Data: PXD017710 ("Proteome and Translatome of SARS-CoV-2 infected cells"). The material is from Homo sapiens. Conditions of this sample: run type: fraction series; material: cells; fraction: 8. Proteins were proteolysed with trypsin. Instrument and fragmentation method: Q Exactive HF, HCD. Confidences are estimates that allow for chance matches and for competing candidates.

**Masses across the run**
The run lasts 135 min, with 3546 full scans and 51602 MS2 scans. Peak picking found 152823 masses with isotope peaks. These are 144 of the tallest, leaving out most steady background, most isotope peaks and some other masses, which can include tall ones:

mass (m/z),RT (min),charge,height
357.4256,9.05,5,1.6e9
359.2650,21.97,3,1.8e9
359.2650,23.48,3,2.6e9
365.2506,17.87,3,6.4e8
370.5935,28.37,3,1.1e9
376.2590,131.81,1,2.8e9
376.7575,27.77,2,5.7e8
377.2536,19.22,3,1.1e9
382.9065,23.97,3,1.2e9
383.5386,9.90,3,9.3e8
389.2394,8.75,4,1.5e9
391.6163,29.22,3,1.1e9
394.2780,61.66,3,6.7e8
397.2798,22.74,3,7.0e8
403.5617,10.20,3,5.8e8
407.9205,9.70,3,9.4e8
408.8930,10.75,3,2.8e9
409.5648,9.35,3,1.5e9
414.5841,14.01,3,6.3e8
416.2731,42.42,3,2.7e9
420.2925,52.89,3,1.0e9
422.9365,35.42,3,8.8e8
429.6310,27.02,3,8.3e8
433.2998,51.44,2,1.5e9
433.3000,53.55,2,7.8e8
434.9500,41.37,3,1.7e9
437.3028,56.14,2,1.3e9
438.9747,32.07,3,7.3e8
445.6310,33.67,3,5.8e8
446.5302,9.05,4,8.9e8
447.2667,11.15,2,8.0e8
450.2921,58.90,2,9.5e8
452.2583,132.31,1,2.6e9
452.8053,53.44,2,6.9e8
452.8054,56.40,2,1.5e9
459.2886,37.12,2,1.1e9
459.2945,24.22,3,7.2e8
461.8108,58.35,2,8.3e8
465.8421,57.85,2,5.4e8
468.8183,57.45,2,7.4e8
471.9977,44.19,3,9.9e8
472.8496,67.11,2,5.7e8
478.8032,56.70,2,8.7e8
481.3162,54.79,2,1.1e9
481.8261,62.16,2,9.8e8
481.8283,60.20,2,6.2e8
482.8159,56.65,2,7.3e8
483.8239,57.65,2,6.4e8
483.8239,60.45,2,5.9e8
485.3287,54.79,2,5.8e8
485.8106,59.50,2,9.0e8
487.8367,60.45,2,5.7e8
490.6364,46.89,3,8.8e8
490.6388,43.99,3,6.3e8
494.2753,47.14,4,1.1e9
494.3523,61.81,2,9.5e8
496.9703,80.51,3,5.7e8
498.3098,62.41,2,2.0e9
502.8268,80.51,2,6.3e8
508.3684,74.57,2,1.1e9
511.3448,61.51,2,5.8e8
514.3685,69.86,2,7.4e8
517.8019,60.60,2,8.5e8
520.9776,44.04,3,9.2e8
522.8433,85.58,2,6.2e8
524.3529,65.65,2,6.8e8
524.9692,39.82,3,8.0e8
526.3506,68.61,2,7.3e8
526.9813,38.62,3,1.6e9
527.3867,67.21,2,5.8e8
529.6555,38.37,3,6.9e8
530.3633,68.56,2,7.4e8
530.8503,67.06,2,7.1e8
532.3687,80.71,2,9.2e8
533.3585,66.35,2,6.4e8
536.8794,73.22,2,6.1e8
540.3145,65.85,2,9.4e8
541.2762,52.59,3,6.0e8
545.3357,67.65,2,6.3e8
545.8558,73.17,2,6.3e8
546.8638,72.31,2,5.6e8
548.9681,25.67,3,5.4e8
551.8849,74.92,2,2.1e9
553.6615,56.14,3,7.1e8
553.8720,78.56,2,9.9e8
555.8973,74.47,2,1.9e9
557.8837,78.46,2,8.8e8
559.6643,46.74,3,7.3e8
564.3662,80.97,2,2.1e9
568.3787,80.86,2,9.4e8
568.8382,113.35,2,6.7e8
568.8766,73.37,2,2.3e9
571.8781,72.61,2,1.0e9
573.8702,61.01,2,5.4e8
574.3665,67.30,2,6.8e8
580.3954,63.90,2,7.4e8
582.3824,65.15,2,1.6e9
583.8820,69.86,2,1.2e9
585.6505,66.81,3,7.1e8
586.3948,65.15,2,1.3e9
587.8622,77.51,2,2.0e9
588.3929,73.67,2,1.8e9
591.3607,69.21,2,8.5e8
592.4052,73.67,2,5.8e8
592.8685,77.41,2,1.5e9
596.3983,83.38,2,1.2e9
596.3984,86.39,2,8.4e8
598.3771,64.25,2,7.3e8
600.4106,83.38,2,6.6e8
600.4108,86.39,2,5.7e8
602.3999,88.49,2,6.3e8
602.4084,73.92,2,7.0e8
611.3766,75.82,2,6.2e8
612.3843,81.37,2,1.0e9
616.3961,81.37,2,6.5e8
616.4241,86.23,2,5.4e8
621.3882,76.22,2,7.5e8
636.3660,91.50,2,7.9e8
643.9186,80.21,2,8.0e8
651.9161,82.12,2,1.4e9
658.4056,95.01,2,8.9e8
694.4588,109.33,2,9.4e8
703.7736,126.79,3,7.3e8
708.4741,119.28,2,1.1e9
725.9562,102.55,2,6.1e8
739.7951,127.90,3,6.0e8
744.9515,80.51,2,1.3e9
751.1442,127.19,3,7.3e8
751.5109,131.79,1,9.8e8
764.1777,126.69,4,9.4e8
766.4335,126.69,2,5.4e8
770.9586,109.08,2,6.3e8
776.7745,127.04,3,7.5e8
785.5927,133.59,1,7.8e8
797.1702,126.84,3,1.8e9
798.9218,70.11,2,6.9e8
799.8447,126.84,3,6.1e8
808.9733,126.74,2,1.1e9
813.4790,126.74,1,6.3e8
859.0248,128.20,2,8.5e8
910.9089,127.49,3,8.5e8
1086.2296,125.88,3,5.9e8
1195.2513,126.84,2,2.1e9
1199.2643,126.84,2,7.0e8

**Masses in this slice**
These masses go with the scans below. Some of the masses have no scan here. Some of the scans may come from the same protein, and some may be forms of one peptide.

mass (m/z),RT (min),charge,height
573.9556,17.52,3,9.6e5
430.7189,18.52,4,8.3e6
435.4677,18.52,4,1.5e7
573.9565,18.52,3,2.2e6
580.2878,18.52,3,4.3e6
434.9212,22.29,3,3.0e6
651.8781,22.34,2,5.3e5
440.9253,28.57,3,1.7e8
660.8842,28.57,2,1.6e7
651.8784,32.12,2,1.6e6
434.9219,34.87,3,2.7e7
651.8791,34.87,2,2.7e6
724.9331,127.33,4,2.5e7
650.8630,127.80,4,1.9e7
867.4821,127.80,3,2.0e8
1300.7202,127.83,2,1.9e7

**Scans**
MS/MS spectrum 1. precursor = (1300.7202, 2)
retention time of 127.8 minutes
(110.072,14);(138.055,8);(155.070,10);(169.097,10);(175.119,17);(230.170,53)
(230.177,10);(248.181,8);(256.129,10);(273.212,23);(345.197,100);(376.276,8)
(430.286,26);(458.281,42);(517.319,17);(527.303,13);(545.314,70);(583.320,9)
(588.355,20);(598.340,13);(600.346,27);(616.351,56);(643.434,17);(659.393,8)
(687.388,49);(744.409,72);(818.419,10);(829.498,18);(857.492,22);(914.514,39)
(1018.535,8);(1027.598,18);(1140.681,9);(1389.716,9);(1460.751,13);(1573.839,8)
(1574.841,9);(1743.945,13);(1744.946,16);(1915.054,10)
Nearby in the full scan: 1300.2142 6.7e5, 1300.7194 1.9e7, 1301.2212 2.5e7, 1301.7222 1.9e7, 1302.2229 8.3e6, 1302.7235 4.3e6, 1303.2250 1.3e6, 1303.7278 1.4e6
Possible identities:
- [+229.1629]-DLSAAGIGLLAAATQSLSMPASLGR: almost certain
Marked peaks: y1 = 175.119 | y6 = 600.346 | y8 = 818.419 | y10 = 1018.535 | y14 = 1389.716 | y15 = 1460.751 | y16 = 1573.839 | y18 = 1743.945 | b1 = 345.197 | b2 = 458.281 | b3 = 545.314 | b4 = 616.351 | b5 = 687.388 | b6 = 744.409 | b7 = 857.492 | b8 = 914.514 | b9 = 1027.598 | b10 = 1140.681 | y6-NH3 = 583.320 | b3-H2O = 527.303 | b4-H2O = 598.340 | a2 = 430.286 | a3 = 517.319 | a4 = 588.355 | a5 = 659.393 | a7 = 829.498 | int PA = 169.097 | int PAS = 256.129 | tag ion = 230.170 | y16 isotope = 1574.841 | y18 isotope = 1744.946

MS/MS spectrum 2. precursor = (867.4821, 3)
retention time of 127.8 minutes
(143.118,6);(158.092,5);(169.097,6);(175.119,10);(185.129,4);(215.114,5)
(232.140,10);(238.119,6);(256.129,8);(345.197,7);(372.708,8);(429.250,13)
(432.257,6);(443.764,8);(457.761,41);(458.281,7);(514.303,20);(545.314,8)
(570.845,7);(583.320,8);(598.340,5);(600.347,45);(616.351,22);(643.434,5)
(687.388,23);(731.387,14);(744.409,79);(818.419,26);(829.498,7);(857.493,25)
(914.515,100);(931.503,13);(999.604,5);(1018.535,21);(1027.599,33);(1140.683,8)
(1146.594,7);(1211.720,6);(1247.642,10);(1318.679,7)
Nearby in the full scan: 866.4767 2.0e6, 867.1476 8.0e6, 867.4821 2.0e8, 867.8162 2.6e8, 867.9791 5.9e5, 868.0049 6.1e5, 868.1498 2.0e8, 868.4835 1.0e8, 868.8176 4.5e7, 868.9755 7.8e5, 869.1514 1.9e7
The same neutral mass as scan 1, at another charge and at about the same time. Shared peaks include scan 1's b7, b8, b9, b10, y1, y6, y8 and y10.
Possible identities:
- [+229.1629]-DLSAAGIGLLAAATQSLSMPASLGR: almost certain
Marked peaks: y1 = 175.119 | y2 = 232.140 | y4 = 432.257 | y6 = 600.347 | y7 = 731.387 | y8 = 818.419 | y9 = 931.503 | y10 = 1018.535 | y11 = 1146.594 | y12 = 1247.642 | y13 = 1318.679 | b1 = 345.197 | b2 = 458.281 | b3 = 545.314 | b4 = 616.351 | b5 = 687.388 | b6 = 744.409 | b7 = 857.493 | b8 = 914.515 | b9 = 1027.599 | b10 = 1140.683 | b11 = 1211.720 | y1-NH3 = 158.092 | y2-NH3 = 215.114 | y6-NH3 = 583.320 | b4-H2O = 598.340 | a7 = 829.498 | a9 = 999.604 | int PA = 169.097 | int LA = 185.129 | int PAS-H2O = 238.119 | int PAS = 256.129

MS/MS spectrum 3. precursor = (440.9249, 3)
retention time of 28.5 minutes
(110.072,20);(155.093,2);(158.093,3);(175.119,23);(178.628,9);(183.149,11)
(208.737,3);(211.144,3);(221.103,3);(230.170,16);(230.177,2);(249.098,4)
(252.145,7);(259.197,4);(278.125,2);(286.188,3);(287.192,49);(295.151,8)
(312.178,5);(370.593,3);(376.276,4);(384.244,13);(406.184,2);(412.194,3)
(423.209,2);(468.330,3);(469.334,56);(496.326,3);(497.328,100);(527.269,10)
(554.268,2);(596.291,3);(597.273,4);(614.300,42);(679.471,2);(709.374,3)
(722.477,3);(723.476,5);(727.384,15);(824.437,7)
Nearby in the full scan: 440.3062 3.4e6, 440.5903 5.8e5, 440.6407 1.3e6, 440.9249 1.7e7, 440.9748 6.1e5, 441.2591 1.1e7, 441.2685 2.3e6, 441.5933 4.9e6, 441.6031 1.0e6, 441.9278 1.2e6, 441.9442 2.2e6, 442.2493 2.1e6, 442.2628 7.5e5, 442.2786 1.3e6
Possible identities:
- [+229.1629]-GPLPLSSQHR: almost certain
Marked peaks: y1 = 175.119 | y2 = 312.178 | y4 = 527.269 | y5 = 614.300 | y6 = 727.384 | y7 = 824.437 | b1 = 287.192 | b2 = 384.244 | b3 = 497.328 | y1-NH3 = 158.093 | y2-NH3 = 295.151 | y3-NH3 = 423.209 | y5-H2O = 596.291 | y5-NH3 = 597.273 | y6-H2O = 709.374 | a1 = 259.197 | a3 = 469.334 | int PL-CO = 183.149 | int PL = 211.144 | immonium H = 110.072 | tag ion = 230.170

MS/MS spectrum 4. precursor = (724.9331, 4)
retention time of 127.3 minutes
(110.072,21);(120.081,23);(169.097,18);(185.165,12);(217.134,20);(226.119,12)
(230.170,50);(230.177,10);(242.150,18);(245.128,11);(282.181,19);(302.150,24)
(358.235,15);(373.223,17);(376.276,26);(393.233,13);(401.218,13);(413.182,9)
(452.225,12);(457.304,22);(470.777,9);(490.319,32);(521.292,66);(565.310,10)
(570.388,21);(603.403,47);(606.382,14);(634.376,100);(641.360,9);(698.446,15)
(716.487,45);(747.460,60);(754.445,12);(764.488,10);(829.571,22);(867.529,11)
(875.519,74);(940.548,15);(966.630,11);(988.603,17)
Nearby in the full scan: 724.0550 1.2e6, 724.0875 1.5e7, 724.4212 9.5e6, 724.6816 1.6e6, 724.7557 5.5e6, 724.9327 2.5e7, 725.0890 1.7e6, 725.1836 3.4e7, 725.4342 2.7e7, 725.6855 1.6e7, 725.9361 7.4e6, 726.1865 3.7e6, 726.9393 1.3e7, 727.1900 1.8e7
Possible identities:
- [+229.1629]-YQLLQLVEPFGVISNHLILNK[+229.1629]: almost certain
Marked peaks: y1 = 376.276 | y2 = 490.319 | y3 = 603.403 | y4 = 716.487 | y5 = 829.571 | y6 = 966.630 | b1 = 393.233 | b2 = 521.292 | b3 = 634.376 | b4 = 747.460 | b5 = 875.519 | b6 = 988.603 | a3 = 606.382 | int PF-CO = 217.134 | int QL = 242.150 | int PF = 245.128 | int PFG = 302.150 | int PFGV = 401.218 | int ISNH = 452.225 | immonium H = 110.072 | immonium F = 120.081 | tag ion = 230.170

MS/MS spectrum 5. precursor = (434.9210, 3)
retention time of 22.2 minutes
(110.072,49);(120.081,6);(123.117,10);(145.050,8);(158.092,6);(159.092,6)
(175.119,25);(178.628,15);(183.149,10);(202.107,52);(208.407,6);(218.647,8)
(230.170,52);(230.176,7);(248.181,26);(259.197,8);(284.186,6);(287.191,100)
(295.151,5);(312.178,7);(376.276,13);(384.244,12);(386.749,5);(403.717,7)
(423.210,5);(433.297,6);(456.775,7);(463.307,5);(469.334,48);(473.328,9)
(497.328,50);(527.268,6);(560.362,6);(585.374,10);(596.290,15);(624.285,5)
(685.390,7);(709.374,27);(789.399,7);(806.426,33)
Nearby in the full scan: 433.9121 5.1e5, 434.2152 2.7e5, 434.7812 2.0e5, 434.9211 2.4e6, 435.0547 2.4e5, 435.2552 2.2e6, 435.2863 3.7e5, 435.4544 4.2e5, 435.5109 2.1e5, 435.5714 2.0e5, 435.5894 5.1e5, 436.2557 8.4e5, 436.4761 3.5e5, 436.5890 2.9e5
Against scan 3, this peptide measures about 18.01 Da lighter. Shared peaks include scan 3's b1, b2, b3, y1, y2 and y4. Shifted by that mass: scan 3's y5 to 596.290, y6 to 709.374, y7 to 806.426.
Possible identities:
- [+229.1629]-GPLPLS[-18.0106]SQHR: highly likely
Marked peaks: y1 = 175.119 | y2 = 312.178 | y4 = 527.268 | y5 = 596.290 | y6 = 709.374 | y7 = 806.426 | y7 2+ = 403.717 | b1 = 287.191 | b2 = 384.244 | b3 = 497.328 | y1-NH3 = 158.092 | y2-NH3 = 295.151 | y3-NH3 = 423.210 | y7-NH3 = 789.399 | a1 = 259.197 | a3 = 469.334 | immonium H = 110.072 | tag ion = 230.170

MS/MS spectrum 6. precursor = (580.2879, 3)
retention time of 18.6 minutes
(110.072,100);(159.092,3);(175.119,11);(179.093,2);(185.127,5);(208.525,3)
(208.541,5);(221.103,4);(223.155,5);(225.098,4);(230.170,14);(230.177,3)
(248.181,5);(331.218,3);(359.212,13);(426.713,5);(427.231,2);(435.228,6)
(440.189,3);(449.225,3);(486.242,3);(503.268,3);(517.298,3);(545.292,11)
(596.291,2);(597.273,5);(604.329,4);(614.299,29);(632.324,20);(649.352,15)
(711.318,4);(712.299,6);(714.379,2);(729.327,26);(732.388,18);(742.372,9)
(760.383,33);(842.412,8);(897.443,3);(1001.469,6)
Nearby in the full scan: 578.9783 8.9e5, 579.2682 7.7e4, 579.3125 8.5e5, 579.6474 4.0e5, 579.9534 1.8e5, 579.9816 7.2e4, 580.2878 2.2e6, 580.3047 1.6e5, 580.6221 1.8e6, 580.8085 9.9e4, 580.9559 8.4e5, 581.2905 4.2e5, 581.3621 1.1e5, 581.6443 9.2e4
Possible identities:
- [+229.1629]-EWSQHIN[+0.9840]GASHSR: almost certain
Marked peaks: y1 = 175.119 | y4 = 486.242 | y6 = 614.299 | y7 = 729.327 | y8 = 842.412 | b1 = 359.212 | b2 = 545.292 | b3 = 632.324 | b4 = 760.383 | b5 = 897.443 | b5 2+ = 449.225 | y6-H2O = 596.291 | y6-NH3 = 597.273 | y7-H2O = 711.318 | y7-NH3 = 712.299 | b4-H2O = 742.372 | a1 = 331.218 | a2 = 517.298 | a3 = 604.329 | a4 = 732.388 | int SH = 225.098 | immonium H = 110.072 | immonium W = 159.092 | tag ion = 230.170

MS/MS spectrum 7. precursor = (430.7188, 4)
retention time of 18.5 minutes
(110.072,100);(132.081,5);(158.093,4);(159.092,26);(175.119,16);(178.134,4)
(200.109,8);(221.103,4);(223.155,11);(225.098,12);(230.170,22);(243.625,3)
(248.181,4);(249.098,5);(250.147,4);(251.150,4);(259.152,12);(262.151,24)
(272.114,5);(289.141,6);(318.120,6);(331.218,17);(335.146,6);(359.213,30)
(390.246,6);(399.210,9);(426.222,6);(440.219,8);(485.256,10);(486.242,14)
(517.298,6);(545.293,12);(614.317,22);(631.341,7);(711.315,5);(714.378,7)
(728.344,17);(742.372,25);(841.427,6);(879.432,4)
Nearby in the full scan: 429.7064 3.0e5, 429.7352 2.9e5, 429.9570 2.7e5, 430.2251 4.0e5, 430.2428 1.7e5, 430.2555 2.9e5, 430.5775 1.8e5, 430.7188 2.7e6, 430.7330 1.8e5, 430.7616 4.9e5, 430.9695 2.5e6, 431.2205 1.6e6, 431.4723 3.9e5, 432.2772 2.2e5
Against scan 6, this peptide measures about 19.00 Da lighter. Recurring here: scan 6's b1, b2, y1 and y4.
Possible identities:
- [+229.1629]-EWS[-18.0106]QHINGASHSR: highly likely
Marked peaks: y1 = 175.119 | y2 = 262.151 | y3 = 399.210 | y3 2+ = 200.109 | y4 = 486.242 | y4 2+ = 243.625 | y7 = 728.344 | y8 = 841.427 | b1 = 359.213 | b2 = 545.293 | b3 = 614.317 | b4 = 742.372 | b5 = 879.432 | b5 2+ = 440.219 | y1-NH3 = 158.093 | y7-NH3 = 711.315 | a1 = 331.218 | a2 = 517.298 | a4 = 714.378 | int HI-CO = 223.155 | int SH = 225.098 | int HI = 251.150 | int S[-18.0106]QH = 335.146 | immonium H = 110.072 | immonium W = 159.092 | tag ion = 230.170

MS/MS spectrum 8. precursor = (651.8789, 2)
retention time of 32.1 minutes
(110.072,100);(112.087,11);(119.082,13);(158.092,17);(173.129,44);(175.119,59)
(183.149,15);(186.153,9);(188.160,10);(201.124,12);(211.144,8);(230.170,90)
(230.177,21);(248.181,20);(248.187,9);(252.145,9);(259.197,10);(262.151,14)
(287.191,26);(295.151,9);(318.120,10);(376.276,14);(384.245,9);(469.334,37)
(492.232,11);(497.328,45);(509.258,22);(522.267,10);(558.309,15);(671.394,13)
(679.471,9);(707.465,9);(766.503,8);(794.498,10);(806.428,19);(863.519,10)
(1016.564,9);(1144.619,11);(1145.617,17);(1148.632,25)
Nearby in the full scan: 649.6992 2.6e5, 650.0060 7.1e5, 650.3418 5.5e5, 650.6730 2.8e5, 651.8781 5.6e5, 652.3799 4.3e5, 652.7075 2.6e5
The same neutral mass as scan 5, at another charge, but 10 min later. A modification may sit on another residue here, which would move the fragments between the two sites. The peaks in common include scan 5's b1, b2, b3, y1 and y7.
Possible identities:
- [+229.1629]-GPLPLSS[-18.0106]QHR: highly likely
Marked peaks: y1 = 175.119 | y4 = 509.258 | y7 = 806.428 | y9 = 1016.564 | b1 = 287.191 | b2 = 384.245 | b3 = 497.328 | b5 = 707.465 | b6 = 794.498 | b7 = 863.519 | y1-NH3 = 158.092 | y2-NH3 = 295.151 | y4-NH3 = 492.232 | a1 = 259.197 | a3 = 469.334 | a5 = 679.471 | a6 = 766.503 | int LS-CO = 173.129 | int PL-CO = 183.149 | int LS = 201.124 | int PL = 211.144 | immonium H = 110.072 | immonium R-NH3 = 112.087 | tag ion = 230.170

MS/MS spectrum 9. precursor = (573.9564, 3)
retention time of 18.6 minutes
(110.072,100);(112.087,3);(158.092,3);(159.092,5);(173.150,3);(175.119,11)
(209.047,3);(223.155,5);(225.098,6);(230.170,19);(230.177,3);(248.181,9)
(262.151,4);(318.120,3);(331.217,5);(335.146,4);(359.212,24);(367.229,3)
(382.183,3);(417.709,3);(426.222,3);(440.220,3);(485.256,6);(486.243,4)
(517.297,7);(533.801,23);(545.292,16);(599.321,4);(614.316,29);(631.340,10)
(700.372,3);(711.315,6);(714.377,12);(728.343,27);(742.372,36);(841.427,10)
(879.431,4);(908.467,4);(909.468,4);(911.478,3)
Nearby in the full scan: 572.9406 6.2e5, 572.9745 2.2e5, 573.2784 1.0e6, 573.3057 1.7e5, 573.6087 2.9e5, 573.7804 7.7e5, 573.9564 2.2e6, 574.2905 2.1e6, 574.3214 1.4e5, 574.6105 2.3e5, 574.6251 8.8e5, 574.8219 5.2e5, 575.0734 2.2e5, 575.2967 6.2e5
The same neutral mass as scan 7, in a different charge state and at about the same time. Shared peaks include that scan's b4, b5, b5 2+, y1, y2, y4, y7 and y8.
Possible identities:
- [+229.1629]-EWS[-18.0106]QHINGASHSR: highly likely
Marked peaks: y1 = 175.119 | y2 = 262.151 | y4 = 486.243 | y7 = 728.343 | y8 = 841.427 | b1 = 359.212 | b2 = 545.292 | b3 = 614.316 | b4 = 742.372 | b5 = 879.431 | b5 2+ = 440.220 | y1-NH3 = 158.092 | y3-NH3 = 382.183 | y7-NH3 = 711.315 | a1 = 331.217 | a2 = 517.297 | a4 = 714.377 | int SH = 225.098 | int S[-18.0106]QH = 335.146 | immonium H = 110.072 | immonium R-NH3 = 112.087 | immonium W = 159.092 | tag ion = 230.170

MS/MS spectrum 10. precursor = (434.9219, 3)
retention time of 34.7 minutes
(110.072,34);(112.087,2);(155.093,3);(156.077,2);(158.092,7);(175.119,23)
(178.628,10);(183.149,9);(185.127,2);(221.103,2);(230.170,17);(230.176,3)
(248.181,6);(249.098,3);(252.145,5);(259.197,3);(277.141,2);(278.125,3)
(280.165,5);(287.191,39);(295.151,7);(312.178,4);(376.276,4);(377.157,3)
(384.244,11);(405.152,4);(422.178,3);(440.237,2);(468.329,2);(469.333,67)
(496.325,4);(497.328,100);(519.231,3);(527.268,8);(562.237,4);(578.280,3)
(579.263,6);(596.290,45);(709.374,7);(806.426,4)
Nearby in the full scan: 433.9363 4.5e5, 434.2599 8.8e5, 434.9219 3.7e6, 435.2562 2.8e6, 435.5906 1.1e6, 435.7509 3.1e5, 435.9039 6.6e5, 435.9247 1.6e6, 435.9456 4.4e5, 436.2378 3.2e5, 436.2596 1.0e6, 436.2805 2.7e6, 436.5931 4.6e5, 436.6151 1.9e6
Same neutral mass as scan 8, in a different charge state, but 3 min later. A modification may sit on another residue here, which would move the fragments between the two sites. Shared peaks include that scan's b1, b2, b3, y1 and y7.
Possible identities:
- [+229.1629]-GPLPLS[-18.0106]SQHR: highly likely
Marked peaks: y1 = 175.119 | y2 = 312.178 | y3 = 440.237 | y4 = 527.268 | y5 = 596.290 | y6 = 709.374 | y7 = 806.426 | b1 = 287.191 | b2 = 384.244 | b3 = 497.328 | y1-NH3 = 158.092 | y2-NH3 = 295.151 | y5-H2O = 578.280 | y5-NH3 = 579.263 | a1 = 259.197 | a3 = 469.333 | int PLS[-18.0106] = 280.165 | int S[-18.0106]SQH = 422.178 | immonium H = 110.072 | immonium R-NH3 = 112.087 | tag ion = 230.170

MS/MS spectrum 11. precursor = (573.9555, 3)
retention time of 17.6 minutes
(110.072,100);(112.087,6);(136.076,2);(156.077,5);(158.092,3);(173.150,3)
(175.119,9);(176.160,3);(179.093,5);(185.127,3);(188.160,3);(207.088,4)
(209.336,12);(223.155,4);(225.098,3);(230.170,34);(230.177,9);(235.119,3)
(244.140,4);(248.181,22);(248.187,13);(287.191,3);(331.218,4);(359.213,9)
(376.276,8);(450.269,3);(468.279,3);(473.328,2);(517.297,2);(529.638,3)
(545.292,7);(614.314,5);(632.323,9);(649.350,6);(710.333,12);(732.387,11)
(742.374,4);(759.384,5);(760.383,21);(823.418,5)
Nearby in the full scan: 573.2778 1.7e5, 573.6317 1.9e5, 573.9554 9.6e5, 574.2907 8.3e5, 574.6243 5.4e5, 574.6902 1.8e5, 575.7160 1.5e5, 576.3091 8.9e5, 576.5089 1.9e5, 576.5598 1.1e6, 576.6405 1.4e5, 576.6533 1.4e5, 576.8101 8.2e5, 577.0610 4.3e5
The same neutral mass as scan 7, at another charge. A modification may sit on another residue here, which would move the fragments between the two sites. The peaks in common include scan 7's b1, b2 and y1.
Possible identities:
- [+229.1629]-EWSQHINGASHS[-18.0106]R: more likely than not
- [+229.1629]-EWSQHINGAS[-18.0106]HSR: less likely
Too few site-determining ions to place the modification firmly.
Marked peaks (first sequence): y1 = 175.119 | y2 = 244.140 | y7 = 710.333 | y8 = 823.418 | b1 = 359.213 | b2 = 545.292 | b3 = 632.323 | b4 = 760.383 | y1-NH3 = 158.092 | b3-H2O = 614.314 | b4-H2O = 742.374 | a1 = 331.218 | a2 = 517.297 | a4 = 732.387 | int HS[-18.0106]-CO = 179.093 | int HS[-18.0106] = 207.088 | int SH = 225.098 | immonium H = 110.072 | immonium R-NH3 = 112.087 | tag ion = 230.170

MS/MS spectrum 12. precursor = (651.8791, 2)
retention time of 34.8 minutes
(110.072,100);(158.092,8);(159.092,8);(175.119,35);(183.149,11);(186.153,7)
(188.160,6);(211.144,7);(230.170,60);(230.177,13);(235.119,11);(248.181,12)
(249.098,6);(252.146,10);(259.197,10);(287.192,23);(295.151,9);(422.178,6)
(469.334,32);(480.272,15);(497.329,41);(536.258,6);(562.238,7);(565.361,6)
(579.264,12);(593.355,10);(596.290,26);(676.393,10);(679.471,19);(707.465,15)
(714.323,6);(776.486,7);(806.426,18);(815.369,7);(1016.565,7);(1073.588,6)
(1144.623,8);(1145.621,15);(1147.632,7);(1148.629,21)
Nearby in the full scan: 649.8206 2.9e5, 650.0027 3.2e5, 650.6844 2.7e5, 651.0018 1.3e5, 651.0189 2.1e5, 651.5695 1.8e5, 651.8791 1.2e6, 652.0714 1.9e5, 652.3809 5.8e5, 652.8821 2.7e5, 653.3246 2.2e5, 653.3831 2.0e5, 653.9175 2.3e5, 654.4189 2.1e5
Same neutral mass as scan 10, at another charge and at about the same time. Shared peaks include scan 10's b1, b3, y1, y5 and y7.
Possible identities:
- [+229.1629]-GPLPLS[-18.0106]SQHR: about even
- [+229.1629]-GPLPLSS[-18.0106]QHR: less likely
Too few site-determining ions to place the modification firmly.
Marked peaks (first sequence): y1 = 175.119 | y5 = 596.290 | y7 = 806.426 | y9 = 1016.565 | b1 = 287.192 | b3 = 497.329 | b5 = 707.465 | b6 = 776.486 | y1-NH3 = 158.092 | y2-NH3 = 295.151 | y5-NH3 = 579.264 | a1 = 259.197 | a3 = 469.334 | a5 = 679.471 | int PL-CO = 183.149 | int PL = 211.144 | int S[-18.0106]SQH = 422.178 | immonium H = 110.072 | tag ion = 230.170

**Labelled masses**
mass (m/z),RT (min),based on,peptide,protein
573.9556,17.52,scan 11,[+229.1629]-EWSQHINGASHS[-18.0106]R (site uncertain),MATR3
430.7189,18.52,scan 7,[+229.1629]-EWS[-18.0106]QHINGASHSR,MATR3
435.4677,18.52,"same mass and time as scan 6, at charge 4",[+229.1629]-EWSQHIN[+0.9840]GASHSR,MATR3
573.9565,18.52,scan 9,[+229.1629]-EWS[-18.0106]QHINGASHSR,MATR3
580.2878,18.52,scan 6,[+229.1629]-EWSQHIN[+0.9840]GASHSR,MATR3
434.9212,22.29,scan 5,[+229.1629]-GPLPLS[-18.0106]SQHR,MATR3
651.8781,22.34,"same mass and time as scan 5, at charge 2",[+229.1629]-GPLPLS[-18.0106]SQHR,MATR3
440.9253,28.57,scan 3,[+229.1629]-GPLPLSSQHR,MATR3
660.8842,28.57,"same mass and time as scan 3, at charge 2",[+229.1629]-GPLPLSSQHR,MATR3
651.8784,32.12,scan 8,[+229.1629]-GPLPLSS[-18.0106]QHR,MATR3
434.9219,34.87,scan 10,[+229.1629]-GPLPLS[-18.0106]SQHR,MATR3
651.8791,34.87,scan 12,[+229.1629]-GPLPLS[-18.0106]SQHR (site uncertain),MATR3
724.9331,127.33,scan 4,[+229.1629]-YQLLQLVEPFGVISNHLILNK[+229.1629],MATR3
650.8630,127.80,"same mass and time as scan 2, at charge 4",[+229.1629]-DLSAAGIGLLAAATQSLSMPASLGR,MATR3
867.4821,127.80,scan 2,[+229.1629]-DLSAAGIGLLAAATQSLSMPASLGR,MATR3
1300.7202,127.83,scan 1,[+229.1629]-DLSAAGIGLLAAATQSLSMPASLGR,MATR3

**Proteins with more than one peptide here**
- Scans 1, 2, 3, 4, 5, 6, 7, 8, 9, 10, 11 and 12: 4 peptides of Matrin-3 (MATR3, P43243). These scans cover residues 20-44, 93-102, 305-317 and 413-433 of its 847 residues.